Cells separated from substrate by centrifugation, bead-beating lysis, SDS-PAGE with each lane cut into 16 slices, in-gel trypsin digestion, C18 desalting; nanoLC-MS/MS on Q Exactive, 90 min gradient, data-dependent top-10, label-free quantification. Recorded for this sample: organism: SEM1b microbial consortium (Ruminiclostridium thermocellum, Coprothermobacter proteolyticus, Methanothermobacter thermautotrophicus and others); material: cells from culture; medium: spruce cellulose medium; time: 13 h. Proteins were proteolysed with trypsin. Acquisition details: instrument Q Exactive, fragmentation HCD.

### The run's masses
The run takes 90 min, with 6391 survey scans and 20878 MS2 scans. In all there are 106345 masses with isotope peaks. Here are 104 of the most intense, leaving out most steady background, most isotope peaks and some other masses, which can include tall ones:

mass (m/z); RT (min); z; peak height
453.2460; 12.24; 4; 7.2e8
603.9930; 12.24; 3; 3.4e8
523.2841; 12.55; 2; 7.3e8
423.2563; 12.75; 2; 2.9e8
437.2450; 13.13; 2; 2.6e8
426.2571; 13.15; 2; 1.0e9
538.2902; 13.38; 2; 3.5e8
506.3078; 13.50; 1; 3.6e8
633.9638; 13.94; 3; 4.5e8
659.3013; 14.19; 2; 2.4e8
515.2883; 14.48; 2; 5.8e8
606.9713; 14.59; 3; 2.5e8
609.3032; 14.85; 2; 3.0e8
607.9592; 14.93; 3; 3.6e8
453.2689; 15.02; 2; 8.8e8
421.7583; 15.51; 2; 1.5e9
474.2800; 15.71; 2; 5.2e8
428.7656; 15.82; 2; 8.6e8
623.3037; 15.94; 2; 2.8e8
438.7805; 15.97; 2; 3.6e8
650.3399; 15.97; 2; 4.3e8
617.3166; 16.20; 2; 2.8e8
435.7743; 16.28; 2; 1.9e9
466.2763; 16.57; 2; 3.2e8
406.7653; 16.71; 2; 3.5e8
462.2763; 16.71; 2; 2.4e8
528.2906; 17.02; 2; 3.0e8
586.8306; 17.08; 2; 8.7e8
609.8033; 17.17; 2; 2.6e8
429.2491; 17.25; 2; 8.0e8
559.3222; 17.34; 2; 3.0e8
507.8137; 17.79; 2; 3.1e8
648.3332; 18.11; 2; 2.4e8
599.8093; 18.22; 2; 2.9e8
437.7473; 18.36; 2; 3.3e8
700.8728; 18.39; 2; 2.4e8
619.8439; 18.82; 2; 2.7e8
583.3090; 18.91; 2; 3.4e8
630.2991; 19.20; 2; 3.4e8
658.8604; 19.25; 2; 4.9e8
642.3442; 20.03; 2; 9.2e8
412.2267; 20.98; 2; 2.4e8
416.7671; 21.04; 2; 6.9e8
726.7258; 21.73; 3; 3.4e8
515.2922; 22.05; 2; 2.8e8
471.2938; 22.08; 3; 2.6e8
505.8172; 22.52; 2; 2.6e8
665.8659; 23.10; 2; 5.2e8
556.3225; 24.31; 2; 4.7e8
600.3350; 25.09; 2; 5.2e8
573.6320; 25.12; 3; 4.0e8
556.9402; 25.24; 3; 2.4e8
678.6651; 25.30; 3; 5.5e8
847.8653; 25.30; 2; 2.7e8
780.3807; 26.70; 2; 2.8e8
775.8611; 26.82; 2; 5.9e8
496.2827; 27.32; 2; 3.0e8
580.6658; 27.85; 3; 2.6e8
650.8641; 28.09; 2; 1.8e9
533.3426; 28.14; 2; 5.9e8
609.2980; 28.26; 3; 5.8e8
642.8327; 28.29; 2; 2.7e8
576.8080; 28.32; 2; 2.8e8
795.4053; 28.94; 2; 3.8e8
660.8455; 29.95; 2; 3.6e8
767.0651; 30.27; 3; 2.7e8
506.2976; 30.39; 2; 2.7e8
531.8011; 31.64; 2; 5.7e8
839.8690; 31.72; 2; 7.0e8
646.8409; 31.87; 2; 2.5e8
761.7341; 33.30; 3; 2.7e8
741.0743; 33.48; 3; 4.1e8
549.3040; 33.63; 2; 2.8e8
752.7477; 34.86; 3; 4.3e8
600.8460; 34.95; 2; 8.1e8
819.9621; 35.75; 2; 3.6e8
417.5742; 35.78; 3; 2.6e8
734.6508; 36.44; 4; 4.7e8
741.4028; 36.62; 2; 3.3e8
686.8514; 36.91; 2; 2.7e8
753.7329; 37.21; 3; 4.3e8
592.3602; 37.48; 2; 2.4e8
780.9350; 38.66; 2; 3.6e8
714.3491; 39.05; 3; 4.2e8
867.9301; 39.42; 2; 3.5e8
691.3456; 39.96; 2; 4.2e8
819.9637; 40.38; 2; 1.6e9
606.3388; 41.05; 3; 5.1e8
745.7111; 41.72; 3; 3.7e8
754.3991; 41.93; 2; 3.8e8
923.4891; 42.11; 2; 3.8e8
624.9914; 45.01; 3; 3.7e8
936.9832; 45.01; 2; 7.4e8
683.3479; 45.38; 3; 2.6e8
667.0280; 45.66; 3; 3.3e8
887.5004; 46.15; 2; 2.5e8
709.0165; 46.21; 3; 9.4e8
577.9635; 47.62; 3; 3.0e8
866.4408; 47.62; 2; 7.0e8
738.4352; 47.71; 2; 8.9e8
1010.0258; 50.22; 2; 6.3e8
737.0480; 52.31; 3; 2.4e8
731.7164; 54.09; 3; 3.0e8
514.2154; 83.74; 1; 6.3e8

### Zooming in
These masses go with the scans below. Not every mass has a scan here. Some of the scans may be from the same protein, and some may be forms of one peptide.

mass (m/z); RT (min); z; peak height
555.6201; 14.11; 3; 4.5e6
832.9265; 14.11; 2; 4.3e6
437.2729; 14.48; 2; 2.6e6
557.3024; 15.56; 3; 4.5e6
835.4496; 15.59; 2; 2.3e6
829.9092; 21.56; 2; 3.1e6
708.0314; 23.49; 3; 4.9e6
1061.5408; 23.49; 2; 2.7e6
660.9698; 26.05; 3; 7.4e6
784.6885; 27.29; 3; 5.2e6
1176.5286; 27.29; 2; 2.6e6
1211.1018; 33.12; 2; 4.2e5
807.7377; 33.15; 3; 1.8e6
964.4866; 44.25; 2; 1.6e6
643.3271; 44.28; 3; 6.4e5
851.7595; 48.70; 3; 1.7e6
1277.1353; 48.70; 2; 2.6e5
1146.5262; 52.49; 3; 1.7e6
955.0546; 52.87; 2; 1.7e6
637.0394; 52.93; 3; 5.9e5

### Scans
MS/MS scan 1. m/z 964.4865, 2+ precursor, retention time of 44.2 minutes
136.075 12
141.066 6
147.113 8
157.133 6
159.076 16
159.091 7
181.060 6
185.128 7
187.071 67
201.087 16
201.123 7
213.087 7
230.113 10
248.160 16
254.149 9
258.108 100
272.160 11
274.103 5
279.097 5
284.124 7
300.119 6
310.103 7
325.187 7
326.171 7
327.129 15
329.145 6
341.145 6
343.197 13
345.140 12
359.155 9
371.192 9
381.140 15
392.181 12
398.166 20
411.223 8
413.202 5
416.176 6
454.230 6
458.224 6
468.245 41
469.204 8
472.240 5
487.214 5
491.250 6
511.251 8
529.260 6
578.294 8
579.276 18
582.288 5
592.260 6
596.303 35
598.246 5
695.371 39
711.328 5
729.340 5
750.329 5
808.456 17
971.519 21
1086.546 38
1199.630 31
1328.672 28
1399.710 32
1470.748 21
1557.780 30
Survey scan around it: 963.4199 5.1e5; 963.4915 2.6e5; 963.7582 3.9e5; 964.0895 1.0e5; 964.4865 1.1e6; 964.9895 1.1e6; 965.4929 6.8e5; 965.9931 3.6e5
Best match: GEALSAAEIDYIVQGYTK, 0.99
Ion assignments: b3 258.108 | b2 187.071 | y4 468.245 | y6 695.371 | y9 1086.546 | y5 596.303 | y12 1399.710 | y10 1199.630 | y14 1557.780 | y11 1328.672 | y8 971.519 | y13 1470.748 | y5-NH3 579.276 | y7 808.456 | y2 248.160 | int. EA 201.087 | a2 159.076 | a4 343.197 | imm(Y) 136.075 | int. IDY 392.181 | int. ALS 272.160 | a3 230.113 | b4 371.192 | int. SAAE 359.155 | int. ALS-H2O 254.149 | y1 147.113 | b6-H2O 511.251 | y3 411.223 | y5-H2O 578.294 | int. AL 185.128 | int. LS 201.123 | int. AL-CO 157.133 | b6 529.260 | b5 458.224 | int. DYIV 491.250 | b7-H2O 582.288 | b8-H2O 711.328 | int. DY 279.097 | b8 729.340

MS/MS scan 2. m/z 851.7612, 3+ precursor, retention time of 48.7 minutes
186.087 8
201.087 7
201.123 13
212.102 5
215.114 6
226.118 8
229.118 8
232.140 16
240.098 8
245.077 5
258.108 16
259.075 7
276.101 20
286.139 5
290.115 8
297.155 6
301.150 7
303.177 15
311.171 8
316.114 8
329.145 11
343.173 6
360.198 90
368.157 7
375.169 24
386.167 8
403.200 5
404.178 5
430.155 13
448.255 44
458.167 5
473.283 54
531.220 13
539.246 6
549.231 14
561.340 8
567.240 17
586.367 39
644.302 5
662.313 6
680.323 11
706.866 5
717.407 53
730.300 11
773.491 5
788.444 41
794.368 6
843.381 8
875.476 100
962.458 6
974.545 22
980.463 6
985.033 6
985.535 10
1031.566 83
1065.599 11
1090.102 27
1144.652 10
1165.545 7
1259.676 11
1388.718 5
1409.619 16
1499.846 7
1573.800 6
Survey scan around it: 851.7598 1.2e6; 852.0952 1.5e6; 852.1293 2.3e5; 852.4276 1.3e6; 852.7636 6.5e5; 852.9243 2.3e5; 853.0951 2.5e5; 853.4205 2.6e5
Best match: SSTAGYINSVNAEDIGVSAMLLGAGR, 0.99
Ion assignments: y9 875.476 | y4 360.198 | y11 1031.566 | y5 473.283 | y7 717.407 | y8 788.444 | y6 586.367 | y10 974.545 | b6 567.240 | b14 1409.619 | y2 232.140 | b3-H2O 258.108 | y3 303.177 | b6-H2O 549.231 | int. NAED 430.155 | int. DI-CO 201.123 | b7 680.323 | b4-H2O 329.145 | y13 1259.676 | y12 1144.652 | b5-H2O 386.167 | int. AED 316.114 | int. SAM 290.115 | int. DI 229.118 | int. NA 186.087 | int. AE 201.087 | b12 1165.545 | int. NSV 301.150 | y4-NH3 343.173 | y2-NH3 215.114 | b10 980.463 | b10-H2O 962.458 | a6 539.246 | b8 794.368 | y16 1573.800 | b7-H2O 662.313 | int. DIG 286.139 | int. ED 245.077 | y14 1388.718 | b5 404.178 | int. SAML 403.200

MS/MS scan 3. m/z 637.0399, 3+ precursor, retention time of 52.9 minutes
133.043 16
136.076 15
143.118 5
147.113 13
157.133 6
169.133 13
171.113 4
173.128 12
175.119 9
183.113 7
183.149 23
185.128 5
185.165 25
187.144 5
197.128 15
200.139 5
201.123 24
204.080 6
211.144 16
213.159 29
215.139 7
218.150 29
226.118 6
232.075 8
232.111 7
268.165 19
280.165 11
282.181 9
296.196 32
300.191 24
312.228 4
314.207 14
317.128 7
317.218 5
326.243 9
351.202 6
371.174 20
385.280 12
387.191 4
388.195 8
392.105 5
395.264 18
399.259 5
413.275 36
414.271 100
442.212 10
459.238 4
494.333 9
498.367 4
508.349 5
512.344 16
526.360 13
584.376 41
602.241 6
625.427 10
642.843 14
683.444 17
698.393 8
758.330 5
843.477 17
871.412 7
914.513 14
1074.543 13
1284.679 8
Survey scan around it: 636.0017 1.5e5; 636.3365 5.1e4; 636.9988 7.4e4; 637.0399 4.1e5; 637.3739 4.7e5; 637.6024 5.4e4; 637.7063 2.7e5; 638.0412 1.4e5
Best match: ISLVIVPLC(cam)AC(cam)VGIPVAK, 0.99
Ion assignments: y4 414.271 | y6 584.376 | b4 413.275 | b3-H2O 296.196 | y2 218.150 | int. LV 213.159 | int. LV-CO 185.165 | y3-NH3 300.191 | b2 201.123 | int. PL-CO 183.149 | int. PLC(cam) 371.174 | int. GIP 268.165 | b4-H2O 395.264 | y7 683.444 | y8 843.477 | imm(C(cam)) 133.043 | int. PL 211.144 | int. VP 197.128 | y9 914.513 | y12^2 642.843 | b3 314.207 | int. VP-CO 169.133 | b5 526.360 | y10 1074.543 | y1 147.113 | a2 173.128 | a4 385.280 | int. PLC(cam)A 442.212 | b6 625.427 | int. LVI 326.243 | y12 1284.679 | int. C(cam)A 232.075 | int. C(cam)VG 317.128 | b2-H2O 183.113 | int. PLC(cam)AC(cam) 602.241 | int. C(cam)A-CO 204.080 | y2-H2O 200.139 | int. C(cam)AC(cam) 392.105 | b5-H2O 508.349 | y3 317.218 | int. GI-CO 143.118 | int. GI 171.113 | a5 498.367 | int. VIV 312.228

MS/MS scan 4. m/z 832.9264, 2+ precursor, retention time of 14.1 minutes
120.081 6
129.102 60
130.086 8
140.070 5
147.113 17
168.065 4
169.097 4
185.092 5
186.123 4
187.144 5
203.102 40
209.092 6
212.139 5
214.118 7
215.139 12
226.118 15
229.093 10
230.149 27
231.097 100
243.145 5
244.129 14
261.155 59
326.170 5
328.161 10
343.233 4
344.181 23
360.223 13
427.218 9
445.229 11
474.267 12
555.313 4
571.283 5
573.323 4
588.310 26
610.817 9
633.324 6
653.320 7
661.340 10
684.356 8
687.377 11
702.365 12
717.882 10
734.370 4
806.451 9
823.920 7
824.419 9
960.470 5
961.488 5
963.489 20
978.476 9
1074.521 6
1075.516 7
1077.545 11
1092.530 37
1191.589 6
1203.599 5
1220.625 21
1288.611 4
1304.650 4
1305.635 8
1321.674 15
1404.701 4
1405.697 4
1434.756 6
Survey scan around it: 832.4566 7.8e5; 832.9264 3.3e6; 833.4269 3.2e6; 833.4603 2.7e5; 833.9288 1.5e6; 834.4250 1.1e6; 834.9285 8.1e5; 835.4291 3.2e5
Best match: TELTKEEFVNNVNK, 0.99
Ion assignments: b2 231.097 | y1-H2O 129.102 | y2 261.155 | a2 203.102 | y9 1092.530 | int. TK 230.149 | y5 588.310 | b3 344.181 | y10 1220.625 | y8 963.489 | y1 147.113 | y11 1321.674 | y2-NH3 244.129 | y3 360.223 | y4 474.267 | int. LT 215.139 | b6 702.365 | y6 687.377 | b4 445.229 | b9 1077.545 | int. NN 229.093 | y12^2 717.882 | int. VNN 328.161 | y11^2 661.340 | parent-NH3^2 824.419 | b4-H2O 427.218 | y10^2 610.817 | b8 978.476 | y1-NH3 130.086 | b6-H2O 684.356 | b11 1305.635 | parent-H2O^2 823.920 | int. VN 214.118 | y9-H2O M+1 1075.516 | b11^2 653.320 | y12 1434.756 | imm(F) 120.081 | y9-H2O 1074.521 | b10 1191.589 | y2-H2O 243.145 | y10-NH3 1203.599 | b3-H2O 326.170 | int. LT-CO 187.144 | b8-H2O 960.470 | int. TK-H2O 212.139 | y5-NH3 571.283 | b11-NH3 1288.611 | y11-NH3 1304.650 | b12 M+1 1405.697 | b5-H2O 555.313 | int. LTK 343.233 | b5 573.323 | b12 1404.701 | int. VN-CO 186.123

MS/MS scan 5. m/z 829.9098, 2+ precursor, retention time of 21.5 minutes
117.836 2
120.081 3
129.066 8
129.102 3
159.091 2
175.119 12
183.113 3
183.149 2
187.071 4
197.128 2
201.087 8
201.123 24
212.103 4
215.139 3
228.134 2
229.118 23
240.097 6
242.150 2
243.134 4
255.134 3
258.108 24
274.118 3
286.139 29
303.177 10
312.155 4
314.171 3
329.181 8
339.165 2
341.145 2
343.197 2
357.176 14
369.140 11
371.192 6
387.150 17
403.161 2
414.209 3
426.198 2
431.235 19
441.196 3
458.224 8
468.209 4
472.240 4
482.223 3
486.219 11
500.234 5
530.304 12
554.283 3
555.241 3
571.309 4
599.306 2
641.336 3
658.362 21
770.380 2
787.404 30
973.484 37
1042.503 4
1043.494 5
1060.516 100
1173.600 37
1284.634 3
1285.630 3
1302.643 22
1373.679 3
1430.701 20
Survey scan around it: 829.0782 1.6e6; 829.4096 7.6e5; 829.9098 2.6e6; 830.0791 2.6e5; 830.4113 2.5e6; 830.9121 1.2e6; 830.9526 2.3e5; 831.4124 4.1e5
Best match: unknown

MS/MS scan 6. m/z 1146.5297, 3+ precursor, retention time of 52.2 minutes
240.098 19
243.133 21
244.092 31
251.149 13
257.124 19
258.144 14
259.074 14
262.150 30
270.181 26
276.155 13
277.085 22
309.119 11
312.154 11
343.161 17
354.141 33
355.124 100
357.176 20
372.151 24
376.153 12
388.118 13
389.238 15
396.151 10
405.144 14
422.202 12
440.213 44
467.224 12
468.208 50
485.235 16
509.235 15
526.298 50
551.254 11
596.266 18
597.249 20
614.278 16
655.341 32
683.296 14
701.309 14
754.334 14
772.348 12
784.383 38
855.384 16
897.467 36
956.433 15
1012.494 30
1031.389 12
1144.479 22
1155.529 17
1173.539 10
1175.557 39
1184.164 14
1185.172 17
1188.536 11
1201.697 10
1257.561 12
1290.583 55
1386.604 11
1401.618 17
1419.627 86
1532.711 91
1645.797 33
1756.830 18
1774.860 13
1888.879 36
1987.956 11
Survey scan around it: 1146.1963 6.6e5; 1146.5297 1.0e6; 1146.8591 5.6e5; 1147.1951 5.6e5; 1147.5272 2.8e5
Best match: no confident match

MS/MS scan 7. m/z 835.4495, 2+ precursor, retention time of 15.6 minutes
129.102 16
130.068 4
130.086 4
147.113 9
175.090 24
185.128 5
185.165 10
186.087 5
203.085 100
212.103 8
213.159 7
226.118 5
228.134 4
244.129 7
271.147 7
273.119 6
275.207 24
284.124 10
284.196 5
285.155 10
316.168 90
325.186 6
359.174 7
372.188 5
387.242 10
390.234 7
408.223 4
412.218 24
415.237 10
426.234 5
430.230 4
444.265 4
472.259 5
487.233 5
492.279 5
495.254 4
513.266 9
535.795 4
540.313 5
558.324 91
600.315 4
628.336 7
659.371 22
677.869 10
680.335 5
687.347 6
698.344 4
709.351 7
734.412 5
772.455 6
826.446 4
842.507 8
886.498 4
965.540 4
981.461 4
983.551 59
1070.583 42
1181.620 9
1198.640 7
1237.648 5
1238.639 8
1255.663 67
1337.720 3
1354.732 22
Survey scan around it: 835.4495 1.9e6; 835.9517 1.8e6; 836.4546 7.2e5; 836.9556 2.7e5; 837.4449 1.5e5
Best match: MAIVGQSPNLTPADKK, 0.99
Ion assignments: b2 203.085 | y5 558.324 | b3 316.168 | y12 1255.663 | y9 983.551 | y10 1070.583 | y2 275.207 | int. SPNL 412.218 | a2 175.090 | y6 659.371 | y13 1354.732 | y1-H2O 129.102 | b4 415.237 | int. VGQ 285.155 | int. PAD 284.124 | int. IV-CO 185.165 | a4 387.242 | y13^2 677.869 | y11-NH3 1181.620 | y1 147.113 | y12-NH3 1238.639 | int. PN 212.103 | int. IV 213.159 | y3 390.234 | y11 1198.640 | int. DK 244.129 | y12^2 628.336 | b7 687.347 | int. GQS 273.119 | int. PNL 325.186 | y7 772.455 | int. PNLT 426.234 | int. GQ 186.087 | int. VGQS 372.188 | y12-H2O 1237.648 | b5 472.259 | y5-H2O 540.313 | y14^2 734.412 | int. AIV 284.196 | int. AI 185.128 | y9^2 492.279 | y8 886.498 | int. NL 228.134 | y9-H2O 965.540 | y10^2 535.795 | a5 444.265 | y1-NH3 130.086 | parent-H2O^2 826.446 | b6 600.315

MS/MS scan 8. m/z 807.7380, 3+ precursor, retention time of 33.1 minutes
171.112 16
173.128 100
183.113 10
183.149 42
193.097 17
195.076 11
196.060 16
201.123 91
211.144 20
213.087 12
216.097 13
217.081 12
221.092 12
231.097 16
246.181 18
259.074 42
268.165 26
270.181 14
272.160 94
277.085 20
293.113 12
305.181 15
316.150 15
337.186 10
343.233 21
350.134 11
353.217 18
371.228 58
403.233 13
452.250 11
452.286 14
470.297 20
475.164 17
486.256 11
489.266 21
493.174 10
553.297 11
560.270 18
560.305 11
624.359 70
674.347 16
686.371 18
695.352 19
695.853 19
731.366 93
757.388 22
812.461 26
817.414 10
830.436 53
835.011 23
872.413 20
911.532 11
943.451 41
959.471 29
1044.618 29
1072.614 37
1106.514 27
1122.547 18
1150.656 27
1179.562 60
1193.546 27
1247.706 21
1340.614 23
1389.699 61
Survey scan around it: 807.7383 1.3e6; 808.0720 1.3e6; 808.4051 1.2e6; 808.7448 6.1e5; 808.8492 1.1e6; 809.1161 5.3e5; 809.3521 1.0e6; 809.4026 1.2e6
Best match: TVAVVTDMSQPLGYEVGNANEVK, 0.99
Ion assignments: a2 173.128 | b3 272.160 | y7 731.366 | b2 201.123 | y13 1389.699 | y11 1179.562 | b4 371.228 | y8 830.436 | int. PL-CO 183.149 | y9 959.471 | int. PLG 268.165 | y4 489.266 | a4 343.233 | int. PL 211.144 | b5 470.297 | y13^2 M+1 695.853 | y13^2 695.352 | b7 686.371 | y10 1122.547 | b4-H2O 353.217 | int. PLGYE 560.270 | y2 246.181 | int. GY-CO 193.097 | y6 674.347 | int. VA 171.112 | int. VTD 316.150 | b5-H2O 452.286 | int. VAV 270.181 | int. SQ 216.097 | int. GY 221.092 | int. YE 293.113 | int. TD 217.081 | int. GYE 350.134 | y5 560.305 | b8 817.414 | b2-H2O 183.113

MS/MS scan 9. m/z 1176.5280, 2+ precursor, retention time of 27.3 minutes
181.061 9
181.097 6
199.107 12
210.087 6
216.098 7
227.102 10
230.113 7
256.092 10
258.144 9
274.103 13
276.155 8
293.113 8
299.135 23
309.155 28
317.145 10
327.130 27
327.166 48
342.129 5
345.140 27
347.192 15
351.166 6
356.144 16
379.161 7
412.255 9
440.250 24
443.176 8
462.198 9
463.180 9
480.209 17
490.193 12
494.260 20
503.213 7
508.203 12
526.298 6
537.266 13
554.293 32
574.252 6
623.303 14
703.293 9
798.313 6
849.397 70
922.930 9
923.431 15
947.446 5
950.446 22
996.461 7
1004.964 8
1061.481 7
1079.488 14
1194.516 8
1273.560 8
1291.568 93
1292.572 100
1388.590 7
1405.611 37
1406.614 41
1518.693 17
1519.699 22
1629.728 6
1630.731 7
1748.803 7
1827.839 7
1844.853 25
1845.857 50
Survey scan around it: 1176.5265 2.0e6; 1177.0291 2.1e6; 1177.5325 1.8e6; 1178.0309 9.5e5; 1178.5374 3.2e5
Best match: ESGAYPTQLNPDETPEEFAEK, 0.99
Ion assignments: y11 M+1 1292.572 | y11 1291.568 | y7 849.397 | y16 M+1 1845.857 | int. PTQ 327.166 | y12 M+1 1406.614 | y12 1405.611 | int. PTQLN 554.293 | int. PTQ-H2O 309.155 | b4-H2O 327.130 | b4 345.140 | y16 1844.853 | int. PTQL 440.250 | y8 950.446 | y13 M+1 1519.699 | y4 494.260 | y13 1518.693 | a5 480.209 | int. PEE 356.144 | y16^2 M+1 923.431 | y3 347.192 | y9 1079.488 | y5 623.303 | b3 274.103 | int. PT 199.107 | b5-H2O 490.193 | b5 508.203 | b3-H2O 256.092 | a4 317.145 | int. PE 227.102 | y2-H2O 258.144 | y16^2 922.930 | int. PEEFAE 703.293 | y10 1194.516 | y2 276.155 | int. PDET 443.176 | b12 1273.560 | b10 1061.481 | y16-NH3 1827.839 | int. SGA 216.098 | y12-NH3 1388.590 | int. PEEF 503.213 | int. SGAY 379.161 | int. TQ 230.113 | y14-NH3 M+1 1630.731 | int. PEEFA 574.252 | y14-NH3 1629.728 | int. PT-H2O 181.097 | int. PDE 342.129 | b9 947.446

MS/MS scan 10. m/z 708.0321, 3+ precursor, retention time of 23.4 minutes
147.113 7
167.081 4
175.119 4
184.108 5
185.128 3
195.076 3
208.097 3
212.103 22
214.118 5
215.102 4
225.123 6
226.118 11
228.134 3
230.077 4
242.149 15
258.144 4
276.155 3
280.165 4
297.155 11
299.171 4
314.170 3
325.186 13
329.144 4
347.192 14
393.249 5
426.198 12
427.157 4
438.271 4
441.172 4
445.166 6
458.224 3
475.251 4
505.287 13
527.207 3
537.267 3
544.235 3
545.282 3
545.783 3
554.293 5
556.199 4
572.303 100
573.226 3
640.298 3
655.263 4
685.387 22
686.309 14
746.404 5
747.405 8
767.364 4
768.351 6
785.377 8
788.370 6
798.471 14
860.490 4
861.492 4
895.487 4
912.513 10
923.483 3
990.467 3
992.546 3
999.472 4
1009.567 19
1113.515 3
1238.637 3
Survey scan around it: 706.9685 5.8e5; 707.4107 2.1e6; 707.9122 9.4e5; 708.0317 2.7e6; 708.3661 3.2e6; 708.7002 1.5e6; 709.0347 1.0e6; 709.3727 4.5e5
Best match: IQGGNTDVVDNPNLLPQAEK, 0.99
Ion assignments: y5 572.303 | int. NP 212.103 | y6 685.387 | y9 1009.567 | b2 242.149 | y7 798.471 | y3 347.192 | b7 686.309 | int. PNL 325.186 | y9^2 505.287 | int. VDNP 426.198 | int. PQ 226.118 | int. PQA 297.155 | y8 912.513 | b8 785.377 | y1 147.113 | b2-NH3 225.123 | b8-NH3 768.351 | y5-H2O 554.293 | int. NP-CO 184.108 | int. DV 215.102 | b8-H2O 767.364 | int. VDN 329.144 | b10 999.472 | int. DNPN 441.172 | int. PNLL 438.271 | y2-H2O 258.144 | b3 299.171 | y4 475.251 | int. DN 230.077 | y8-NH3 895.487 | y11 1238.637 | b11 1113.515 | y2 276.155 | int. DVV 314.170 | int. NL 228.134 | y9-NH3 992.546 | y4-NH3 458.224

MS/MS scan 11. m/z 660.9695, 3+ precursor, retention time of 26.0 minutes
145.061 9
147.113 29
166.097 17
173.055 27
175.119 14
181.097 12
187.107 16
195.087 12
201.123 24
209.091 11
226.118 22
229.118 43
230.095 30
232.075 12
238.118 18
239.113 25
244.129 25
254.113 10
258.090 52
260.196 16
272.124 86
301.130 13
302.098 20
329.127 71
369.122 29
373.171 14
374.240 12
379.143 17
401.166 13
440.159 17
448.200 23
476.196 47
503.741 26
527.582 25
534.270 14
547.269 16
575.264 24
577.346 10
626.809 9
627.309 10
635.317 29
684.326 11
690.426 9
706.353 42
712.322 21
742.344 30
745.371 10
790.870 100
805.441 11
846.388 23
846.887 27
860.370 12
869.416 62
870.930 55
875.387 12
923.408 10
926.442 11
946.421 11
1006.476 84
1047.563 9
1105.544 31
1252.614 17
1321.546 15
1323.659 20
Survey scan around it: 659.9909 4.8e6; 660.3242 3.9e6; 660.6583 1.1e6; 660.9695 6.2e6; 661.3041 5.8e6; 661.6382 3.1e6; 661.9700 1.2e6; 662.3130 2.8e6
Best match: GDVEPC(cam)AFVHYASC(pam)NIK, 0.75
Ion assignments: y13^2 790.870 | b3 272.124 | y8 1006.476 | int. PC(cam)A 329.127 | y7 869.416 | int. PC(cam) 258.090 | int. PC(cam)AF 476.196 | int. VE 229.118 | y6 706.353 | y9 1105.544 | y12^2 742.344 | int. PC(cam)-CO 230.095 | y5 635.317 | y1 147.113 | b2 173.055 | y14-H2O^2 M+1 846.887 | y8^2 503.741 | a3 244.129 | int. PC(cam)AFV 575.264 | int. VE-CO 201.123 | y14-H2O^2 846.388 | int. PC(cam)AFVH 712.322 | y11 1323.659 | y10 1252.614 | int. C(cam)AF 379.143 | y2 260.196 | int. FVHY 547.269 | a4 373.171 | int. HY 301.130 | b4 401.166 | y3 374.240 | int. C(cam)A 232.075 | b3-H2O 254.113 | y10^2 M+1 627.309 | a2 145.061 | y10^2 626.809

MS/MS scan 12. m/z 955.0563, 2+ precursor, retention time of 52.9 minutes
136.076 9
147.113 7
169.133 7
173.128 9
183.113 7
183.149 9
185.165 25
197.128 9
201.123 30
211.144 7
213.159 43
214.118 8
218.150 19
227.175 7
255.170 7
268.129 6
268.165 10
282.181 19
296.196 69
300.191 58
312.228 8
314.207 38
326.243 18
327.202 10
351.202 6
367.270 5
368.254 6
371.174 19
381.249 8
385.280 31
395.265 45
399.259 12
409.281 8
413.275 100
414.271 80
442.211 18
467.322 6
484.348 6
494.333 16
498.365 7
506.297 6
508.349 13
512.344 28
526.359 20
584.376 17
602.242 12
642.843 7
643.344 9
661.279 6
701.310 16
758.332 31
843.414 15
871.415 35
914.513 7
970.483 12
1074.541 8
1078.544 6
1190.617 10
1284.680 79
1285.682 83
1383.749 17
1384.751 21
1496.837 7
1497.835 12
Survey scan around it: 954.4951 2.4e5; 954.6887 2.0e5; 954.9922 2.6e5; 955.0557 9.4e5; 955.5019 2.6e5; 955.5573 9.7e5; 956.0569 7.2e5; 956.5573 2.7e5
The same neutral mass as scan 3, at another charge and at about the same time. Recurring here: scan 3's y1, y2, y4, y6, y9, y10, y12 and y12^2.
Best match: ISLVIVPLC(cam)AC(cam)VGIPVAK, 0.99
Ion assignments: b4 413.275 | y12 M+1 1285.682 | y4 414.271 | y12 1284.680 | b3-H2O 296.196 | y3-NH3 300.191 | b4-H2O 395.265 | int. LV 213.159 | b3 314.207 | a4 385.280 | b2 201.123 | int. LV-CO 185.165 | y13 M+1 1384.751 | b5 526.359 | y2 218.150 | int. PLC(cam) 371.174 | int. PLC(cam)A 442.211 | int. LVI 326.243 | y6 584.376 | y13 1383.749 | int. PLC(cam)AC(cam)V 701.310 | b5-H2O 508.349 | y14 M+1 1497.835 | int. PLC(cam)AC(cam) 602.242 | int. GIP 268.165 | a2 173.128 | y12^2 M+1 643.344 | int. VP 197.128 | int. PL-CO 183.149 | int. IPVA 381.249 | y10 1074.541 | int. VIV 312.228 | int. VIVP 409.281 | y14 1496.837 | int. VP-CO 169.133 | a5 498.365 | int. PL 211.144 | b2-H2O 183.113 | y9 914.513 | y12^2 642.843 | y1 147.113

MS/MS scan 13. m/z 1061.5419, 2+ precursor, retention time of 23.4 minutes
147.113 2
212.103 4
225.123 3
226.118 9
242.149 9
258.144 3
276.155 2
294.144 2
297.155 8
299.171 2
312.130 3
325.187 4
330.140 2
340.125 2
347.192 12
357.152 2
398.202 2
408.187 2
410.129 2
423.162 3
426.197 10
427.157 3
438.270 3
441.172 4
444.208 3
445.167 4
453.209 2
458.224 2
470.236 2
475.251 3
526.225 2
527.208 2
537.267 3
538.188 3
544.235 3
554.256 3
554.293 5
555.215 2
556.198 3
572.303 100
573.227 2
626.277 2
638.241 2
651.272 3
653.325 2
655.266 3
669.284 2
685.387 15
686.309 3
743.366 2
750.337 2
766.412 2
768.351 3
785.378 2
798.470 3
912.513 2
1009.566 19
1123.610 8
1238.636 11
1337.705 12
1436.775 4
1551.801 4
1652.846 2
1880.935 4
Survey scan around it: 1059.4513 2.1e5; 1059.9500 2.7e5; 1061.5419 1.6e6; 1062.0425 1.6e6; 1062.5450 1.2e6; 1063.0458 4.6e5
Same neutral mass as scan 10, in a different charge state and at about the same time. Shared peaks include that scan's y3, y4, y5, y6, y7, y8, y9 and y11.
Best match: IQGGNTDVVDNPNLLPQAEK, 0.99
Ion assignments: y5 572.303 | y9 1009.566 | y6 685.387 | y12 1337.705 | y3 347.192 | y11 1238.636 | int. VDNP 426.197 | b2 242.149 | int. PQ 226.118 | int. PQA 297.155 | y10 1123.610 | y5-H2O 554.293 | int. PNL 325.187 | int. DNPN 441.172 | int. NP 212.103 | y18 1880.935 | y14 1551.801 | y13 1436.775 | b2-NH3 225.123 | b7 686.309 | b8-NH3 768.351 | y7 798.470 | b6-NH3 554.256 | y2-H2O 258.144 | y4 475.251 | int. PNLL 438.270 | b3 299.171 | y1 147.113 | b8 785.378 | y2 276.155 | y4-NH3 458.224 | b5-NH3 453.209 | y15 1652.846 | int. GGNT 330.140 | int. QGGN 357.152 | b7-NH3 669.284 | b5 470.236 | y8 912.513

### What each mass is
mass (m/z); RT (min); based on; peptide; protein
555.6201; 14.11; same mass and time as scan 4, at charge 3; TELTKEEFVNNVNK; Pyrimidine-nucleoside phosphorylase (A3DD84)
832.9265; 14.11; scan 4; TELTKEEFVNNVNK; Pyrimidine-nucleoside phosphorylase (A3DD84)
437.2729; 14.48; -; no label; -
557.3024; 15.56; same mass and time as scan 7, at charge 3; MAIVGQSPNLTPADKK; Pyrimidine-nucleoside phosphorylase (A3DD84)
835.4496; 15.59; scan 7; MAIVGQSPNLTPADKK; Pyrimidine-nucleoside phosphorylase (A3DD84)
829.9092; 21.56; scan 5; no label; -
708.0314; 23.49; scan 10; IQGGNTDVVDNPNLLPQAEK; Pyrimidine-nucleoside phosphorylase (A3DD84)
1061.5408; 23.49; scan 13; IQGGNTDVVDNPNLLPQAEK; Pyrimidine-nucleoside phosphorylase (A3DD84)
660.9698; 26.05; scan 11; GDVEPC(cam)AFVHYASC(pam)NIK (uncertain); Radical SAM domain protein (F4LTY7), if the peptide is right
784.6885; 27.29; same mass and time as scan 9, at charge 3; ESGAYPTQLNPDETPEEFAEK; Radical SAM domain protein (F4LTY7)
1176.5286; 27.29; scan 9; ESGAYPTQLNPDETPEEFAEK; Radical SAM domain protein (F4LTY7)
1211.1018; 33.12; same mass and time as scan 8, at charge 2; TVAVVTDMSQPLGYEVGNANEVK; Pyrimidine-nucleoside phosphorylase (A3DD84)
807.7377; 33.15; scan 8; TVAVVTDMSQPLGYEVGNANEVK; Pyrimidine-nucleoside phosphorylase (A3DD84)
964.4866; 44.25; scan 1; GEALSAAEIDYIVQGYTK; Pyrimidine-nucleoside phosphorylase (A3DD84)
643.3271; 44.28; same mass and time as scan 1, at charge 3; GEALSAAEIDYIVQGYTK; Pyrimidine-nucleoside phosphorylase (A3DD84)
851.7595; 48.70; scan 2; SSTAGYINSVNAEDIGVSAMLLGAGR; Pyrimidine-nucleoside phosphorylase (A3DD84)
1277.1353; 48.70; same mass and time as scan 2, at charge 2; SSTAGYINSVNAEDIGVSAMLLGAGR; Pyrimidine-nucleoside phosphorylase (A3DD84)
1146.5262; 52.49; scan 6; no label; -
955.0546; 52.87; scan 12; ISLVIVPLC(cam)AC(cam)VGIPVAK; Pyrimidine-nucleoside phosphorylase (A3DD84)
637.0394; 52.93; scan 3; ISLVIVPLC(cam)AC(cam)VGIPVAK; Pyrimidine-nucleoside phosphorylase (A3DD84)

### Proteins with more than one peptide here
- Scans 1, 2, 3, 4, 7, 8, 10, 12 and 13: 7 peptides of Pyrimidine-nucleoside phosphorylase (Cthe_0678, A3DD84, Acetivibrio thermocellus). These scans cover residues 13-30, 91-108, 132-145, 148-163, 232-254, 315-334 and 340-365 of its 433 residues.